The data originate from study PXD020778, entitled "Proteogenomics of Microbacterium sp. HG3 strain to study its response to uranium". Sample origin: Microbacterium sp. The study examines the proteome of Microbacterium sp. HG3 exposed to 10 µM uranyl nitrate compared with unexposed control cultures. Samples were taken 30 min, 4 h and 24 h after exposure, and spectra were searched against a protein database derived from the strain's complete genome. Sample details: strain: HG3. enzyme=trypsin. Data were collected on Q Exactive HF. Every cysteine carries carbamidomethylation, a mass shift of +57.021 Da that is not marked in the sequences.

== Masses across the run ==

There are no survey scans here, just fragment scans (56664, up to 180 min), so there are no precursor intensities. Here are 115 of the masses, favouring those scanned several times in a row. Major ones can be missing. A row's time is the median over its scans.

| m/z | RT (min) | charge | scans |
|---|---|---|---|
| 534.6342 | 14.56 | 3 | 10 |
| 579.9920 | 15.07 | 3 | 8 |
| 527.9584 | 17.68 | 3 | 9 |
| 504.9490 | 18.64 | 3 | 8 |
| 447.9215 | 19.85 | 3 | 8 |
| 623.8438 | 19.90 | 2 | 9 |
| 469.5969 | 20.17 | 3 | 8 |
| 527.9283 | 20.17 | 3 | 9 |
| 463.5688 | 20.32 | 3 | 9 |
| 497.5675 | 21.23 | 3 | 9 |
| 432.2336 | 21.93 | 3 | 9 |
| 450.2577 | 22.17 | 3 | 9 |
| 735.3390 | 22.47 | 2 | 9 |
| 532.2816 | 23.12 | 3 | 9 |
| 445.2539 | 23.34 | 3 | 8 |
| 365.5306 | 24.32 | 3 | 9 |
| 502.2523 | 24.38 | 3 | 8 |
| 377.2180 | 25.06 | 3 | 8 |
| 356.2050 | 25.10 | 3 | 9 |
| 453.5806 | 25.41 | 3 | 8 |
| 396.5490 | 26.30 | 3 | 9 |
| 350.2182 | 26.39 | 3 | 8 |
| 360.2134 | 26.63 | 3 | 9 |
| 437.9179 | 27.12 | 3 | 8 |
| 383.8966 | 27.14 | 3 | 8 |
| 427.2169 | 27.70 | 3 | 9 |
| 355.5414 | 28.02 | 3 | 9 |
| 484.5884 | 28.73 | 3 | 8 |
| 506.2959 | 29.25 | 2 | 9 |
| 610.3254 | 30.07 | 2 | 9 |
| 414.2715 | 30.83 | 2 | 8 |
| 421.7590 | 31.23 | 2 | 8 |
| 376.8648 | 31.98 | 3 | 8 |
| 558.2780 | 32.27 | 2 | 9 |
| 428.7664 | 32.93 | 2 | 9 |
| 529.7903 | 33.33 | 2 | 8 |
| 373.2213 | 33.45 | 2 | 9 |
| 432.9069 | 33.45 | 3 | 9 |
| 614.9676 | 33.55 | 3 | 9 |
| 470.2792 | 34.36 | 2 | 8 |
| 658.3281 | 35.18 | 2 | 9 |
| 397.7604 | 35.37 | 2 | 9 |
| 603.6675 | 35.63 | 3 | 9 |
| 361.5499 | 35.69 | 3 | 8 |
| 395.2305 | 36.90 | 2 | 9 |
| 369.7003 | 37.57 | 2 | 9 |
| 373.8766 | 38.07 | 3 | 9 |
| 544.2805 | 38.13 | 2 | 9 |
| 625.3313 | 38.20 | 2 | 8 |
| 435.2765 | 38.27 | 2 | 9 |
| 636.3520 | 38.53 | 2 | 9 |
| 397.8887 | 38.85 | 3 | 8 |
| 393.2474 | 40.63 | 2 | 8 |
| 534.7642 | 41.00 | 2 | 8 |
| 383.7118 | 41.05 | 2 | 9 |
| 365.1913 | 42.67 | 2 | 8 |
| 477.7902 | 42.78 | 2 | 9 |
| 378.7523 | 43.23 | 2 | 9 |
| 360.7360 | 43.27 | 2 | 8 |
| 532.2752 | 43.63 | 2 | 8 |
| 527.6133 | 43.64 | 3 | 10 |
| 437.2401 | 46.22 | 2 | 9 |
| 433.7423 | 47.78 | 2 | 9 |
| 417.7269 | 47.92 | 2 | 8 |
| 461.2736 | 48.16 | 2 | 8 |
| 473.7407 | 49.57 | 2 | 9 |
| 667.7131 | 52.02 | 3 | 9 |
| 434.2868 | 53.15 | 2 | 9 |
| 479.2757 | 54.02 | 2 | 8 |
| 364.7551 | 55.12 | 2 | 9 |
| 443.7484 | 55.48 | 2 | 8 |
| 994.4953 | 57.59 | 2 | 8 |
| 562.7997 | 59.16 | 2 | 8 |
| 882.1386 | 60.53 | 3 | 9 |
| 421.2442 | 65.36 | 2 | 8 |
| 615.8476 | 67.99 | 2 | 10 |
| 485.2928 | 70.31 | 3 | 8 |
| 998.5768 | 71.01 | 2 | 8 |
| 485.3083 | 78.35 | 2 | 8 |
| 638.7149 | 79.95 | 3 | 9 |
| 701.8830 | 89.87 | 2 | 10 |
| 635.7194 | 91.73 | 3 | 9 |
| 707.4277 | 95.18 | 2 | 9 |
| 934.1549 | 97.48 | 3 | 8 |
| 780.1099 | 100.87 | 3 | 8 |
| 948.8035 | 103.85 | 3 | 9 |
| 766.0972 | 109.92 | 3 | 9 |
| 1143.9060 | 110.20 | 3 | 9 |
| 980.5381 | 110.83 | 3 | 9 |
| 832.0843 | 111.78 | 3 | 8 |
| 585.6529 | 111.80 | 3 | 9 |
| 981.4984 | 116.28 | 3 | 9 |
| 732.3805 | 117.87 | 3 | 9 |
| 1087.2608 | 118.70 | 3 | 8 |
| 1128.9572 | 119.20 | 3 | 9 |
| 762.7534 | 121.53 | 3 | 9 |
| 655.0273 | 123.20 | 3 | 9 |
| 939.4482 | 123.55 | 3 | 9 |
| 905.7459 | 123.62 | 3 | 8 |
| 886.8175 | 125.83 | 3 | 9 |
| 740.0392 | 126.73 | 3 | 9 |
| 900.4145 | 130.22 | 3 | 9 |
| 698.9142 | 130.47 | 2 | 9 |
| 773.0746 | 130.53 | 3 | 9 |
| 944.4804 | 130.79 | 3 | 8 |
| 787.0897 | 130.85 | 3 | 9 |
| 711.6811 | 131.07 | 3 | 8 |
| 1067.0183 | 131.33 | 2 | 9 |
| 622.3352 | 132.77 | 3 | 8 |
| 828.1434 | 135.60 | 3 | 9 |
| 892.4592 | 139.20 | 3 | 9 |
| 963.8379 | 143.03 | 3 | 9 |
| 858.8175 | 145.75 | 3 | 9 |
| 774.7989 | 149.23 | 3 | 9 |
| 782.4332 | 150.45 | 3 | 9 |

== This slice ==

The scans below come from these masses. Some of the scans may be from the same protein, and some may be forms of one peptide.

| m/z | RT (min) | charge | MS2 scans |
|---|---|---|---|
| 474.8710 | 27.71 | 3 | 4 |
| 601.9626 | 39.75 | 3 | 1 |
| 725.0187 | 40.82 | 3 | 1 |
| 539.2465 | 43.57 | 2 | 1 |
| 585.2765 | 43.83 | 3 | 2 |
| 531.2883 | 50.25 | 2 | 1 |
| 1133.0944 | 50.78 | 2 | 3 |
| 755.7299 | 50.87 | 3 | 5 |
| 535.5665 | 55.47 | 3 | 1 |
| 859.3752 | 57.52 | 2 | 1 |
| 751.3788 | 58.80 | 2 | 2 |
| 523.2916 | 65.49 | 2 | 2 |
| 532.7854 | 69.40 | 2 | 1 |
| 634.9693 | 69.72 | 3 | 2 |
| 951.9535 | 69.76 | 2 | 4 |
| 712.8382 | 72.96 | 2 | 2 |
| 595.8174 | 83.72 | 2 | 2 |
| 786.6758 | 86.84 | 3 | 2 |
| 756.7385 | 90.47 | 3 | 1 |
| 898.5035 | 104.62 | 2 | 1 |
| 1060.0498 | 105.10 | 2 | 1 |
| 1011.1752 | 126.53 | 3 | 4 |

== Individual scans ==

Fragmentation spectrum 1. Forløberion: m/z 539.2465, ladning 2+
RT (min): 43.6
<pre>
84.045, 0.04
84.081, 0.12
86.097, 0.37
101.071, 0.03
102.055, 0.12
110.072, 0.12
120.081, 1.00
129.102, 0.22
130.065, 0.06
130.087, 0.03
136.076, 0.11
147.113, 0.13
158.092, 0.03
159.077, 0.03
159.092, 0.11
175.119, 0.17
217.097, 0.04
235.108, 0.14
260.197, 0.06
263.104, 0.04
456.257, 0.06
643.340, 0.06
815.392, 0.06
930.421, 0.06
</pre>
Annotation:
- y1 +K, 147.11
- y2 +I, 260.20
- y5 +GYY, 643.34
- y7 +GD, 815.39
- y8 +D, 930.42
- b2 +FD, 263.10
- y1-H2O, 129.10
- y1-NH3, 130.09
- a2, 235.11
- immonium K-NH3, 84.08
- immonium L/I, 86.10
- immonium F, 120.08
- immonium Y, 136.08
Call: FDGDGYYIK (secure)
Protein: DNA polymerase III subunit alpha (dnaE, A0AAJ5VDJ0, Microbacterium maritypicum)

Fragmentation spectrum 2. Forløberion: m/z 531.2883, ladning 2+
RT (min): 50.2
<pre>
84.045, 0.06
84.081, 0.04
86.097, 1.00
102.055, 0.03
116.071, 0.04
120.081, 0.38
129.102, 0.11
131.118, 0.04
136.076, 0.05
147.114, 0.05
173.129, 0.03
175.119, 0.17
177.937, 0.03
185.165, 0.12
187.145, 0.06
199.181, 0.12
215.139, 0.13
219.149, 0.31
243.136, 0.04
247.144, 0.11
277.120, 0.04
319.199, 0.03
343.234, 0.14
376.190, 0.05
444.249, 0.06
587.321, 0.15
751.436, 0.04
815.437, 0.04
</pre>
Annotation:
- y1 +K, 147.11
- y3 +PV, 343.23
- y5 +PM[Oxidation], 587.32
- y7 +EV, 815.44
- b2 +VF, 247.14
- b3 +E, 376.19
- y1-H2O, 129.10
- y7-CH4SO, 751.44
- a2, 219.15
- immonium E-H2O, 84.05
- immonium K-NH3, 84.08
- immonium E, 102.06
- immonium F, 120.08
Call: VFEVPM[Oxidation]PVK (secure)
Protein: DNA polymerase III subunit alpha (dnaE, A0AAJ5VDJ0, Microbacterium maritypicum)

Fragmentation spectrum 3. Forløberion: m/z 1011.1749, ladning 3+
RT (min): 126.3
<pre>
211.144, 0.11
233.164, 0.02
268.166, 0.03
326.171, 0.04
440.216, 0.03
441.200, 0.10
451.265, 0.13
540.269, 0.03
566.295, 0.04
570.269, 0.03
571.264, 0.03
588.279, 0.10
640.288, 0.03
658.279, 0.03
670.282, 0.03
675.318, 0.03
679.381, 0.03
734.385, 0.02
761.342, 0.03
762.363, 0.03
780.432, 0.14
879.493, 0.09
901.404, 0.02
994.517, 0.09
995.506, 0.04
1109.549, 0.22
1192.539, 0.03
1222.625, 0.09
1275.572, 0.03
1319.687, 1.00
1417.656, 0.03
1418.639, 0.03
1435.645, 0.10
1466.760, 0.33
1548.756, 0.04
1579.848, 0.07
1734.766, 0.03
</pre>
Annotation: none made
Call: no peptide assigned

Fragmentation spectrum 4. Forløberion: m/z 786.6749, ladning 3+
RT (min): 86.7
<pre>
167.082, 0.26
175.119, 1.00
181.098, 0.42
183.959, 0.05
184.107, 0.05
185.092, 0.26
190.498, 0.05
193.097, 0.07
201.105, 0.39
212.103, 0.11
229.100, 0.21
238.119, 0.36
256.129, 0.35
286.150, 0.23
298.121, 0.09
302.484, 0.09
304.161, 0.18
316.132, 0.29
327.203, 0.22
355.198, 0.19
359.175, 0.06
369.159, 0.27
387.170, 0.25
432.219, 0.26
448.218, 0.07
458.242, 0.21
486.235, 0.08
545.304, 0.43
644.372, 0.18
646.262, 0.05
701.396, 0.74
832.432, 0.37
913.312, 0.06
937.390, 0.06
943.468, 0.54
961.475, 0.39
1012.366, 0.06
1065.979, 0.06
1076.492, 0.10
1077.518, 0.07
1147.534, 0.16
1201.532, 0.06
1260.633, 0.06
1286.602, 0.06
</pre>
Annotation: none made
Call: unknown

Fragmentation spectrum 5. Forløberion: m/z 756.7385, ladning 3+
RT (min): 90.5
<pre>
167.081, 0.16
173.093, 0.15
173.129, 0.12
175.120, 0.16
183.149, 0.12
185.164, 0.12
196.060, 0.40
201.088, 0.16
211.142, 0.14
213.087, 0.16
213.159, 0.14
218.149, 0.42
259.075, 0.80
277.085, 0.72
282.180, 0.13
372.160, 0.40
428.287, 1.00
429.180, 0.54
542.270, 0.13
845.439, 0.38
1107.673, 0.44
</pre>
Annotation:
- y2 +AK, 218.15
- y4 +PL, 428.29
- y11, 1107.67
- b2 +EM[Oxidation], 277.09
- b2-CH4SO, 213.09
- b2-H2O, 259.08
- b3-H2O, 372.16
- b4-H2O, 429.18
- b5-H2O, 542.27
- b8-CH4SO, 845.44
- int(PL-CO), 183.15
- int(PL), 211.14
- int(PLA), 282.18
Call: EM[Oxidation]LGLYVSDHPLAGLEVPLAK (uncertain)
Protein: DNA polymerase III subunit alpha (dnaE, A0AAJ5VDJ0, Microbacterium maritypicum), if the peptide is right

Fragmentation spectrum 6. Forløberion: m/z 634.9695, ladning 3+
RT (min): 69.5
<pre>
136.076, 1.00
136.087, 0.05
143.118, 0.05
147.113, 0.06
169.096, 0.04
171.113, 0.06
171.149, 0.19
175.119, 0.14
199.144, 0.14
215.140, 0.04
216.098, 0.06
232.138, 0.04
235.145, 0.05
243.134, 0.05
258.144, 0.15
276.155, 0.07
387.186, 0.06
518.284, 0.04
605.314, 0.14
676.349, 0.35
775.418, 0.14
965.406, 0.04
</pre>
Annotation:
- y1 +K, 147.11
- y2 +E, 276.16
- y4 +LE, 518.28
- y5 +S, 605.31
- y6 +A, 676.35
- y7 +V, 775.42
- b2 +VV, 199.14
- y2-H2O, 258.14
- y3-H2O, 387.19
- a2, 171.15
- int(VA-CO), 143.12
- int(VA), 171.11
- int(LE-CO), 215.14
- int(SQ), 216.10
- int(LE), 243.13
- immonium Y, 136.08
Call: VVSQSDYDAYVASLEEK (secure)

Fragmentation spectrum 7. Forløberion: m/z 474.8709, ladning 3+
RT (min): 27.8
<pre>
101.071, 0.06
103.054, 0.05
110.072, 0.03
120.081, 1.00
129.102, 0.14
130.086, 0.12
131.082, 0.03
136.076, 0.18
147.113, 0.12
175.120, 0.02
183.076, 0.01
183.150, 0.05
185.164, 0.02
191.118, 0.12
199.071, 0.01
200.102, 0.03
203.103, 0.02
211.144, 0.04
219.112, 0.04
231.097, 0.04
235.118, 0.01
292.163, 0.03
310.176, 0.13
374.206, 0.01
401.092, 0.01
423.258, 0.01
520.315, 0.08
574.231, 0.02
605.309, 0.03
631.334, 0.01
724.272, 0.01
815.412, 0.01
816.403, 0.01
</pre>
Annotation:
- y1 +K, 147.11
- b9 2+, 574.23
- y1-H2O, 129.10
- y1-NH3, 130.09
Call: TPNPCM[Oxidation]RCNEK (uncertain)
Protein: tRNA-specific 2-thiouridylase MnmA (mnmA, A0A2T7VPQ5, Microbacterium testaceum), if the peptide is right

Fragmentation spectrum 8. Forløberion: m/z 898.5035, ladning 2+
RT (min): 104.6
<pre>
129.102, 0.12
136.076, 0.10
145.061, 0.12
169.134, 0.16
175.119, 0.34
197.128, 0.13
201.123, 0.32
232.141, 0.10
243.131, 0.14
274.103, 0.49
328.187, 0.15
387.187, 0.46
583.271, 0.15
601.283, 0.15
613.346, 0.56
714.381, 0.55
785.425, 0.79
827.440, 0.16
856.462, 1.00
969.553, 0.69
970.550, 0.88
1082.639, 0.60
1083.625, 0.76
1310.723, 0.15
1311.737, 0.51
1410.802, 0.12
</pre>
Annotation:
- y1 +R, 175.12
- y6, 613.35
- y7 +T, 714.38
- y8 +A, 785.43
- y9 +A, 856.46
- y10 +I, 969.55
- y11 +L, 1082.64
- b2 +SG, 145.06
- b3 +E, 274.10
- b4 +L, 387.19
- b6 +VD, 601.28
- b6-H2O, 583.27
- int(LVD), 328.19
Call: SGELVDILIAATPAAAQR (secure)

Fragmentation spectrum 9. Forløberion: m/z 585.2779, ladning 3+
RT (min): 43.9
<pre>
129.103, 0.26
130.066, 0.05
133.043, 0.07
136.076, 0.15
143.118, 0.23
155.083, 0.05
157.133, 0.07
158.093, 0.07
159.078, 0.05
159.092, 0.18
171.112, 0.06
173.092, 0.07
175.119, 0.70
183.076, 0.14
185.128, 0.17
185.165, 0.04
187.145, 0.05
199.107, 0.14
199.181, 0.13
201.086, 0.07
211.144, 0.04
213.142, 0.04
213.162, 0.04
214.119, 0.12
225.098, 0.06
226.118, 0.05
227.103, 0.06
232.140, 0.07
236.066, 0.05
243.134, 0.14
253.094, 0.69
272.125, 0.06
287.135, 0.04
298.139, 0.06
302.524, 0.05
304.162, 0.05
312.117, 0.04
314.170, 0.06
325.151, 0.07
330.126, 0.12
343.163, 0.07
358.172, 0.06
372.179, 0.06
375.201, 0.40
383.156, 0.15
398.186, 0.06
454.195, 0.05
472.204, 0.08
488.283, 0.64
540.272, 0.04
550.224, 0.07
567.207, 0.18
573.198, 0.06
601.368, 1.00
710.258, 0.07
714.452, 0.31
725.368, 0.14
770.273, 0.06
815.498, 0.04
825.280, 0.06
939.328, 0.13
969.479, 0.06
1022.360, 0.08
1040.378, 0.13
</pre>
Annotation:
- y1 +R, 175.12
- y2 +E, 304.16
- y3 +A, 375.20
- y4 +I, 488.28
- y5 +L, 601.37
- y6 +L, 714.45
- y7 +T, 815.50
- b2 +DH, 253.09
- b5 +PEA, 550.22
- b6 +C, 710.26
- b7 +D, 825.28
- b8 +N, 939.33
- b9 +T, 1040.38
- y1-NH3, 158.09
- y2-NH3, 287.14
- y3-NH3, 358.17
- b9-H2O, 1022.36
- a2, 225.10
- int(IA-CO), 157.13
- int(EA-CO), 173.09
- int(EA-H2O), 183.08
- int(IA), 185.13
- int(PE-CO), 199.11
- int(EA), 201.09
- int(PE), 227.10
- int(PEA), 298.14
- int(IAE), 314.17
- int(PEACD), 573.20
- immonium C(cam), 133.04
Call: DHPEACDNTLLIAER (secure)
Protein: DNA polymerase III subunit alpha (dnaE, A0AAJ5VDJ0, Microbacterium maritypicum)

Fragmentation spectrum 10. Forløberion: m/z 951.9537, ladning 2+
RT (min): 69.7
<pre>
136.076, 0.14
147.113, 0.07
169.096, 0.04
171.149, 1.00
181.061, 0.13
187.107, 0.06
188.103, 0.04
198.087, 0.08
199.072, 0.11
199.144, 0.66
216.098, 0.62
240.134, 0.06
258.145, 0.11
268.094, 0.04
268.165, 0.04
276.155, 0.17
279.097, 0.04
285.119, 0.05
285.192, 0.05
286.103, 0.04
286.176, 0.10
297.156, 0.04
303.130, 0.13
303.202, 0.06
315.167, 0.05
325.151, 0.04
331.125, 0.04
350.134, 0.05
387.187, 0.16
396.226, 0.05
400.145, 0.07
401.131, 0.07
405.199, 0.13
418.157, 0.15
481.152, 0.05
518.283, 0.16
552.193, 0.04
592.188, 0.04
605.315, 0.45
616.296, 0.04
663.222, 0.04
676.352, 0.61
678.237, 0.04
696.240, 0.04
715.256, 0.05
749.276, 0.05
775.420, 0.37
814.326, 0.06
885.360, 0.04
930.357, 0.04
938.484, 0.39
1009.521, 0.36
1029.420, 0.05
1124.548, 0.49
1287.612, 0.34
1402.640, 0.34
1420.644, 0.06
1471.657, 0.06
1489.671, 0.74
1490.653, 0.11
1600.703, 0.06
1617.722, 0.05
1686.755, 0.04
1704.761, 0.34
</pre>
The same neutral mass as scan 6, in a different charge state and at about the same time. Recurring here: scan 6's b2, y1, y2, y4, y5, y6 and y7.
Annotation:
- y1 +K, 147.11
- y2 +E, 276.16
- y3 +E, 405.20
- y4 +L, 518.28
- y5 +S, 605.32
- y6 +A, 676.35
- y7 +V, 775.42
- y8 +Y, 938.48
- y9 +A, 1009.52
- y10 +D, 1124.55
- y11 +Y, 1287.61
- y12 +D, 1402.64
- y13 +S, 1489.67
- y14 +Q, 1617.72
- y15 +S, 1704.76
- b2 +VV, 199.14
- b3 +S, 286.18
- b6 +QSD, 616.30
- y2-H2O, 258.15
- y3-H2O, 387.19
- y13-H2O, 1471.66
- y14-NH3, 1600.70
- y15-H2O, 1686.76
- b3-H2O, 268.17
- b4-H2O, 396.23
- a2, 171.15
- int(VS-H2O), 169.10
- int(VS), 187.11
- int(SQ-CO), 188.10
- int(SQ-H2O), 198.09
- int(SQ), 216.10
- int(DY), 279.10
- int(SQS-H2O), 285.12
- int(VSQ-H2O), 297.16
- int(SQS), 303.13
- int(VSQ), 315.17
- int(QSD), 331.13
- int(YDA), 350.13
- int(SQSD), 418.16
- immonium Y, 136.08
Call: VVSQSDYDAYVASLEEK (secure)

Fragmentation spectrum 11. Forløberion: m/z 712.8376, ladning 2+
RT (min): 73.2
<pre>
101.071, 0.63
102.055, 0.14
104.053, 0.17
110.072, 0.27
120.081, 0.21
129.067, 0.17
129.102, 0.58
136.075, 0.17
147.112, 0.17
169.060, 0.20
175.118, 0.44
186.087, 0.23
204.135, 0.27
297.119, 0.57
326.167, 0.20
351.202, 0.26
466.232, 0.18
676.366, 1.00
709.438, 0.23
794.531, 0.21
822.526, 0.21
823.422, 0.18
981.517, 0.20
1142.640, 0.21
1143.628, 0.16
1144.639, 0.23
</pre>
Annotation:
- y1 +K, 147.11
- y2 +G, 204.14
- y3 +F, 351.20
- y4 +D, 466.23
- y6 +PL, 676.37
- y7 +F, 823.42
- y9 +GT, 981.52
- y1-H2O, 129.10
- b2-H2O, 169.06
- b3-H2O, 297.12
- a1, 102.06
- int(GQ), 186.09
- immonium Q, 101.07
- immonium F, 120.08
Call: EGQEGTFPLDFGK (secure)

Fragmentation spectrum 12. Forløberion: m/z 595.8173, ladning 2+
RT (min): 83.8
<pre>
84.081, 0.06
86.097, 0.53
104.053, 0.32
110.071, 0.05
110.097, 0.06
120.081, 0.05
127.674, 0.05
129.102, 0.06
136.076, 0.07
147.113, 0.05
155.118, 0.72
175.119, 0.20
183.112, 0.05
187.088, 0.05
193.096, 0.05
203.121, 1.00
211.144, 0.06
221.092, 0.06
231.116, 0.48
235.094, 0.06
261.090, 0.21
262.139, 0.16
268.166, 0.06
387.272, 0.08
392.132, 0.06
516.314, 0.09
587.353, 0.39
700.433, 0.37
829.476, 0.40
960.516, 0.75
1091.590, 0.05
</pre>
Annotation:
- y1 +R, 175.12
- y3 +VL, 387.27
- y4 +E, 516.31
- y5 +A, 587.35
- y6 +L, 700.43
- y7 +E, 829.48
- y8 +M, 960.52
- b2 +VM, 231.12
- a2, 203.12
- int(ME), 261.09
- int(MME), 392.13
- immonium L/I, 86.10
- immonium M, 104.05
Call: VMMELAEVLR (secure)
Protein: DNA polymerase III subunit alpha (dnaE, A0AAJ5VDJ0, Microbacterium maritypicum)

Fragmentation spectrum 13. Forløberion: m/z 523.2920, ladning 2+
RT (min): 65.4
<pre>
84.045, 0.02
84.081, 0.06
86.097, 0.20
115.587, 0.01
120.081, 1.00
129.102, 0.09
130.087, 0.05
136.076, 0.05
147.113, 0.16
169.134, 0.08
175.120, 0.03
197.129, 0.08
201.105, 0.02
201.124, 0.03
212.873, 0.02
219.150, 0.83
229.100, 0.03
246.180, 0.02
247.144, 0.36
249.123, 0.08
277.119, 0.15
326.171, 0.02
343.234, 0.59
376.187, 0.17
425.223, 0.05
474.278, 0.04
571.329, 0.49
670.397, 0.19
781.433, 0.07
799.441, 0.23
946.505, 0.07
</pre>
Against scan 2, the neutral mass is about 15.99 Da lighter. The peaks in common include that scan's b2, b3, y1 and y3. Moved by the same mass: that scan's y5 to 571.33, y7 to 799.44.
Annotation:
- y1 +K, 147.11
- y2 +V, 246.18
- y3 +P, 343.23
- y4 +M, 474.28
- y5 +P, 571.33
- y6 +V, 670.40
- y7 +E, 799.44
- y8 +F, 946.51
- b2 +VF, 247.14
- b3 +E, 376.19
- y1-H2O, 129.10
- y1-NH3, 130.09
- y7-H2O, 781.43
- a2, 219.15
- int(VP-CO), 169.13
- int(VP), 197.13
- int(PM-CO), 201.11
- int(PM), 229.10
- int(FE-CO), 249.12
- int(FE), 277.12
- int(EVP), 326.17
- int(VPMP), 425.22
- immonium E-H2O, 84.05
- immonium K-NH3, 84.08
- immonium F, 120.08
Call: VFEVPMPVK (secure)
Protein: DNA polymerase III subunit alpha (dnaE, A0AAJ5VDJ0, Microbacterium maritypicum)

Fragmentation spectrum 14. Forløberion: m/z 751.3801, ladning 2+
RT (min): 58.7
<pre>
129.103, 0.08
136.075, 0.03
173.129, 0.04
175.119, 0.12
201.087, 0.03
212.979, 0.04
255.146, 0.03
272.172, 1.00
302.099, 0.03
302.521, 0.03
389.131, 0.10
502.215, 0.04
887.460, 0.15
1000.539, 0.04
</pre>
Annotation:
- y1 +R, 175.12
- y2 +P, 272.17
- y8, 887.46
- y9 +L, 1000.54
- b5, 502.22
- y2-NH3, 255.15
- a2, 173.13
- int(DDA), 302.10
- int(SDDA), 389.13
Call: LSDDALSQITADPR (probable)

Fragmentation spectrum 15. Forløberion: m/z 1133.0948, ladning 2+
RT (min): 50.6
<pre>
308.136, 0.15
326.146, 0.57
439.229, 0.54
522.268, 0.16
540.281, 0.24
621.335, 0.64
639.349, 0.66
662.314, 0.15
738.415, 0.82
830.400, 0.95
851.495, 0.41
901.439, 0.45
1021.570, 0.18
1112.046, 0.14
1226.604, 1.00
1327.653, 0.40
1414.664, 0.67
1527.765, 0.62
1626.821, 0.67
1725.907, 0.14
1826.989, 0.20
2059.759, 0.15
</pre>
Annotation:
- y7, 662.31
- y9 +PA, 830.40
- y10 +A, 901.44
- y13 +PEV, 1226.60
- y14 +T, 1327.65
- y15 +S, 1414.66
- y16 +L, 1527.77
- y17 +V, 1626.82
- y18 +V, 1725.91
- b3 +TSH, 326.15
- b4 +I, 439.23
- b5 +T, 540.28
- b6 +V, 639.35
- b7 +V, 738.42
- b8 +L, 851.50
- b3-H2O, 308.14
- b5-H2O, 522.27
- b6-H2O, 621.34
- b10-H2O, 1021.57
Call: TSHITVVLSTPEVAPAAAGDSNK (secure)

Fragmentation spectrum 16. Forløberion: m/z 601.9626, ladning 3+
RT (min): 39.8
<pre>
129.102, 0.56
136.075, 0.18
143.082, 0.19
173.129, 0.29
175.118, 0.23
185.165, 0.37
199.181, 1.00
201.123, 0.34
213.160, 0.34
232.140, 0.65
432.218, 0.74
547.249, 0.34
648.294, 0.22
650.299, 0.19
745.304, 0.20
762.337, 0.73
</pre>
Annotation:
- y1 +R, 175.12
- y2 +G, 232.14
- y4 +AE, 432.22
- y5 +D, 547.25
- y6 +T, 648.29
- y7 +N, 762.34
- y7-NH3, 745.30
- a2, 199.18
- int(TV-CO), 173.13
- int(TV), 201.12
Call: ILDGSTVEVQNTDAEGR (probable)

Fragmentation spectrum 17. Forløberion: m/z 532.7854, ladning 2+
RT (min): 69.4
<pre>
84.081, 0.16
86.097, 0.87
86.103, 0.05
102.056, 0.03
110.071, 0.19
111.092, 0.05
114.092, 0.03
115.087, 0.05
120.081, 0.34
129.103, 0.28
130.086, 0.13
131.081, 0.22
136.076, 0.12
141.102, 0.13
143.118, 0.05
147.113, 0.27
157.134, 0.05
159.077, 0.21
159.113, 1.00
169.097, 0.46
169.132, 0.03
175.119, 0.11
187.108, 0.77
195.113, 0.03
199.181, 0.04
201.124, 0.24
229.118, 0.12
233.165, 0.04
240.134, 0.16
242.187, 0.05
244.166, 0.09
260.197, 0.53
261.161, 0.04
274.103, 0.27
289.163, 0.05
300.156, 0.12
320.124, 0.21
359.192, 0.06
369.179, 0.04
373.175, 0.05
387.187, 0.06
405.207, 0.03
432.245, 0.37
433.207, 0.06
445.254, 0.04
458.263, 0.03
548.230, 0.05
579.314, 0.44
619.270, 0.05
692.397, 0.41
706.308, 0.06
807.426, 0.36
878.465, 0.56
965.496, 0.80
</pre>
Annotation:
- y1 +K, 147.11
- y2 +L, 260.20
- y4 +GD, 432.25
- y5 +F, 579.31
- y6 +L, 692.40
- y7 +D, 807.43
- y8 +A, 878.47
- y9 +S, 965.50
- b2 +VS, 187.11
- b4 +AD, 373.18
- y1-H2O, 129.10
- y1-NH3, 130.09
- y2-H2O, 242.19
- b2-H2O, 169.10
- b3-H2O, 240.13
- a2, 159.11
- int(SA-CO), 131.08
- int(SA), 159.08
- int(DL-CO), 201.12
- int(DL), 229.12
- int(LF-CO), 233.17
- int(LF), 261.16
- int(SAD), 274.10
- int(ADL), 300.16
- int(FGD), 320.12
- int(SADL), 387.19
- int(DLFG), 433.21
- immonium K-NH3, 84.08
- immonium L/I, 86.10
- immonium F, 120.08
Call: VSADLFGDLK (secure)
Protein: DNA polymerase III subunit alpha (dnaE, A0AAJ5VDJ0, Microbacterium maritypicum)

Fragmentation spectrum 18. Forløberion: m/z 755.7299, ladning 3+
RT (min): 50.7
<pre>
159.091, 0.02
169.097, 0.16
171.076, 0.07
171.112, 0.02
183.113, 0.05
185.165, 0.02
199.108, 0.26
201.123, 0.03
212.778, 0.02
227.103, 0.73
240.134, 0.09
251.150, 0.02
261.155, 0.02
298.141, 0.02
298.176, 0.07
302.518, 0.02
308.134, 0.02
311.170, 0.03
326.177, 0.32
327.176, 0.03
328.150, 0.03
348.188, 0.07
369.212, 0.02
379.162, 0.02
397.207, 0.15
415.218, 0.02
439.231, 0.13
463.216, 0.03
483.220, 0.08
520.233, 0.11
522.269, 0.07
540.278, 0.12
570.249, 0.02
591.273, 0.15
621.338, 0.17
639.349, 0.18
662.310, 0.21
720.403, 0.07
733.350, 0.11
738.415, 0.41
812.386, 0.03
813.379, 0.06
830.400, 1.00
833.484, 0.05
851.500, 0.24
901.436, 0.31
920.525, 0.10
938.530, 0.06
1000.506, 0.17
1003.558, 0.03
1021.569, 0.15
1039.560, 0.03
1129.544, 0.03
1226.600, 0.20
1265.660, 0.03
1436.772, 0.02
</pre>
The same neutral mass as scan 15, in a different charge state and at about the same time. Shared peaks include that scan's b5, b6, b7, b8, y7, y9, y10 and y13.
Annotation:
- y2 +NK, 261.16
- y3 +S, 348.19
- y4 +D, 463.22
- y5 +G, 520.23
- y6 +A, 591.27
- y7 +A, 662.31
- y8 +A, 733.35
- y9 +P, 830.40
- y10 +A, 901.44
- y11 +V, 1000.51
- y12 +E, 1129.54
- y13 +P, 1226.60
- b4, 439.23
- b5 +T, 540.28
- b6 +V, 639.35
- b7 +V, 738.42
- b8 +L, 851.50
- b9 +S, 938.53
- b12 +TPE, 1265.66
- y9-H2O, 812.39
- y9-NH3, 813.38
- b2-H2O, 171.08
- b3-H2O, 308.13
- b5-H2O, 522.27
- b6-H2O, 621.34
- b6-H2O 2+, 311.17
- b7-H2O, 720.40
- b8-H2O, 833.48
- b9-H2O, 920.53
- b10-H2O, 1021.57
- int(AP), 169.10
- int(VA), 171.11
- int(TV-H2O), 183.11
- int(TP), 199.11
- int(TV), 201.12
- int(PE), 227.10
- int(APA), 240.13
- int(HI), 251.15
- int(TPE), 328.15
- int(PEVA), 397.21
- int(PAAAGD), 483.22
Call: TSHITVVLSTPEVAPAAAGDSNK (secure)

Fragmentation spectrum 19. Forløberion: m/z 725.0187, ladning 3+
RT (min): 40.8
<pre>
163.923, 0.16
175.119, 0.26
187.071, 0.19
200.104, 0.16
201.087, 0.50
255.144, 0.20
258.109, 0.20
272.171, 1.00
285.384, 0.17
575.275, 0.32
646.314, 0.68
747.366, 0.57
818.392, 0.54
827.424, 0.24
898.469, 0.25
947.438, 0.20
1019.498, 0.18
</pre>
Annotation:
- y1 +R, 175.12
- y2 +P, 272.17
- y5 +SSE, 575.28
- y6 +A, 646.31
- y7 +T, 747.37
- y8 +A, 818.39
- y9 +E, 947.44
- b7, 827.42
- b8 +A, 898.47
- y2-NH3, 255.14
- int(QA), 200.10
- int(AE), 201.09
- int(EQ), 258.11
Call: LERDIAEAEQAEATASSEPR (probable)

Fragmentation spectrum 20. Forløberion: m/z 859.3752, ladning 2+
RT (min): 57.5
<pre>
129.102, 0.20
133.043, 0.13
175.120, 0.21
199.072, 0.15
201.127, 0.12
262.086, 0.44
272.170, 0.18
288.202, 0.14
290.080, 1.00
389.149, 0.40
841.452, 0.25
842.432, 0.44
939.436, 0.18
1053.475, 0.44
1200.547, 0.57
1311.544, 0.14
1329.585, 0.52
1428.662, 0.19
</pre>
Annotation:
- y1 +R, 175.12
- y2 +P, 272.17
- y8, 939.44
- y9 +N, 1053.48
- y10 +F, 1200.55
- y11 +E, 1329.59
- y12 +V, 1428.66
- b2 +CE, 290.08
- b3 +V, 389.15
- a1, 133.04
- a2, 262.09
Call: CEVEFNTSANYMPR (favoured) or CEVEFNTAANYM[Oxidation]PR (outside chance)
Protein: DNA polymerase III subunit alpha (dnaE, A0AAJ5VDJ0, Microbacterium maritypicum), if the peptide is right

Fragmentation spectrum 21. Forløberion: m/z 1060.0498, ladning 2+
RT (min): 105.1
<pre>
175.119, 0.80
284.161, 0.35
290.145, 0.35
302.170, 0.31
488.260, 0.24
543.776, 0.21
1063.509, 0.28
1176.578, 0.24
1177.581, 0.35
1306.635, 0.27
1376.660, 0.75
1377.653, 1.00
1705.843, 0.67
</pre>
Annotation:
- y1 +R, 175.12
- y2 +D, 290.15
- y10, 1063.51
- y11 +L, 1176.58
- y13 +AE, 1376.66
- b3 +STL, 302.17
- b3-H2O, 284.16
- y13 M+1, 1377.65
Call: STLITNIAELTTNVATADDR (probable)

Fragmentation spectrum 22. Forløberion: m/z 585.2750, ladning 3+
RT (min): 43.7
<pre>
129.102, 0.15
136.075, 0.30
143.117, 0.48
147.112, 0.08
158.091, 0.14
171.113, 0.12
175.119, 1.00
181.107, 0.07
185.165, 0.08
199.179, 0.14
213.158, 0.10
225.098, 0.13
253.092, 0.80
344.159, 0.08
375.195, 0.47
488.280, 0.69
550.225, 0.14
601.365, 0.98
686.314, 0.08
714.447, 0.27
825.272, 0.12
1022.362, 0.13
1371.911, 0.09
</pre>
The same precursor as scan 9 and at about the same time. The peaks in common include scan 9's b2, b5, b7, y1, y3, y4, y5 and y6.
Annotation:
- y1 +R, 175.12
- y3 +AE, 375.20
- y4 +I, 488.28
- y5 +L, 601.37
- y6 +L, 714.45
- b2 +DH, 253.09
- b5 +PEA, 550.23
- b7 +CD, 825.27
- y1-NH3, 158.09
- b9-H2O, 1022.36
- a2, 225.10
Call: DHPEACDNTLLIAER (secure)
Protein: DNA polymerase III subunit alpha (dnaE, A0AAJ5VDJ0, Microbacterium maritypicum)

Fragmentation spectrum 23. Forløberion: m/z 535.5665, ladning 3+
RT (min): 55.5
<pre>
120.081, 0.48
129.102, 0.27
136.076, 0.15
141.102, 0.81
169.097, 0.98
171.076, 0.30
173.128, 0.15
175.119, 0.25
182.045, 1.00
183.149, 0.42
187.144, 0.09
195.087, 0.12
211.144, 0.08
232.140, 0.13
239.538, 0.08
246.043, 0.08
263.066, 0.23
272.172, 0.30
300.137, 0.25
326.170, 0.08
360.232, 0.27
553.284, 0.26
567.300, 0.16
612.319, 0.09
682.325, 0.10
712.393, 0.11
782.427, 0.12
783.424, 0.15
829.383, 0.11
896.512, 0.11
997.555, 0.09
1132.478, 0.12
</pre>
Annotation:
- y1 +R, 175.12
- y2 +P, 272.17
- y5 +SAH, 567.30
- y6 +D, 682.33
- y7 +F, 829.38
- y10 +DGM, 1132.48
- b2 +DM[Oxidation], 263.07
- int(PLD), 326.17
- immonium F, 120.08
Call: DM[Oxidation]PLDGMFDSAHPR (secure)
Protein: DNA polymerase III subunit alpha (dnaE, A0AAJ5VDJ0, Microbacterium maritypicum)

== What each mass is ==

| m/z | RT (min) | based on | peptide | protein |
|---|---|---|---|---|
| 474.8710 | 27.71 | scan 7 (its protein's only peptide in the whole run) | TPNPCM[Oxidation]RCNEK (only a guess) | mnmA, if the peptide is right (rests on one peptide) |
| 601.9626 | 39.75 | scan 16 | ILDGSTVEVQNTDAEGR | - |
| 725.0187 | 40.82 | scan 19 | LERDIAEAEQAEATASSEPR | - |
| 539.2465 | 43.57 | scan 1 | FDGDGYYIK | dnaE |
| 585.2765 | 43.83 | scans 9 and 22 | DHPEACDNTLLIAER | dnaE |
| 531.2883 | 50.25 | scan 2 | VFEVPM[Oxidation]PVK | dnaE |
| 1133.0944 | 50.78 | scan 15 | TSHITVVLSTPEVAPAAAGDSNK | - |
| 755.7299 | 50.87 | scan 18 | TSHITVVLSTPEVAPAAAGDSNK | - |
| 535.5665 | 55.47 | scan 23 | DM[Oxidation]PLDGMFDSAHPR | dnaE |
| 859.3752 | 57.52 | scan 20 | CEVEFNTSANYMPR (uncertain) | dnaE, if the peptide is right |
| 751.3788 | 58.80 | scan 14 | LSDDALSQITADPR | - |
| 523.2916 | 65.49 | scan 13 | VFEVPMPVK | dnaE |
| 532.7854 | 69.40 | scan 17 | VSADLFGDLK | dnaE |
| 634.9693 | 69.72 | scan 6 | VVSQSDYDAYVASLEEK | - |
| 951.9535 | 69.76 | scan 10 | VVSQSDYDAYVASLEEK | - |
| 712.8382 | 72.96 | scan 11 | EGQEGTFPLDFGK | - |
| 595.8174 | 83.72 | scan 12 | VMMELAEVLR | dnaE |
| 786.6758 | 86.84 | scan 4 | unknown | - |
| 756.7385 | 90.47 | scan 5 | EM[Oxidation]LGLYVSDHPLAGLEVPLAK (uncertain) | dnaE, if the peptide is right |
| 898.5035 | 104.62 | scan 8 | SGELVDILIAATPAAAQR | - |
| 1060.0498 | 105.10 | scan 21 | STLITNIAELTTNVATADDR | - |
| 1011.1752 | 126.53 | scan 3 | unknown | - |

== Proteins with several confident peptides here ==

- Scans 1, 2, 9, 12, 13, 17, 22 and 23: 6 peptides of DNA polymerase III subunit alpha (dnaE, A0AAJ5VDJ0, Microbacterium maritypicum). These scans cover residues 254-262, 273-287, 484-497, 1116-1125 and 1145-1163 of its 1172 residues. Scans 5 and 20 may belong here too.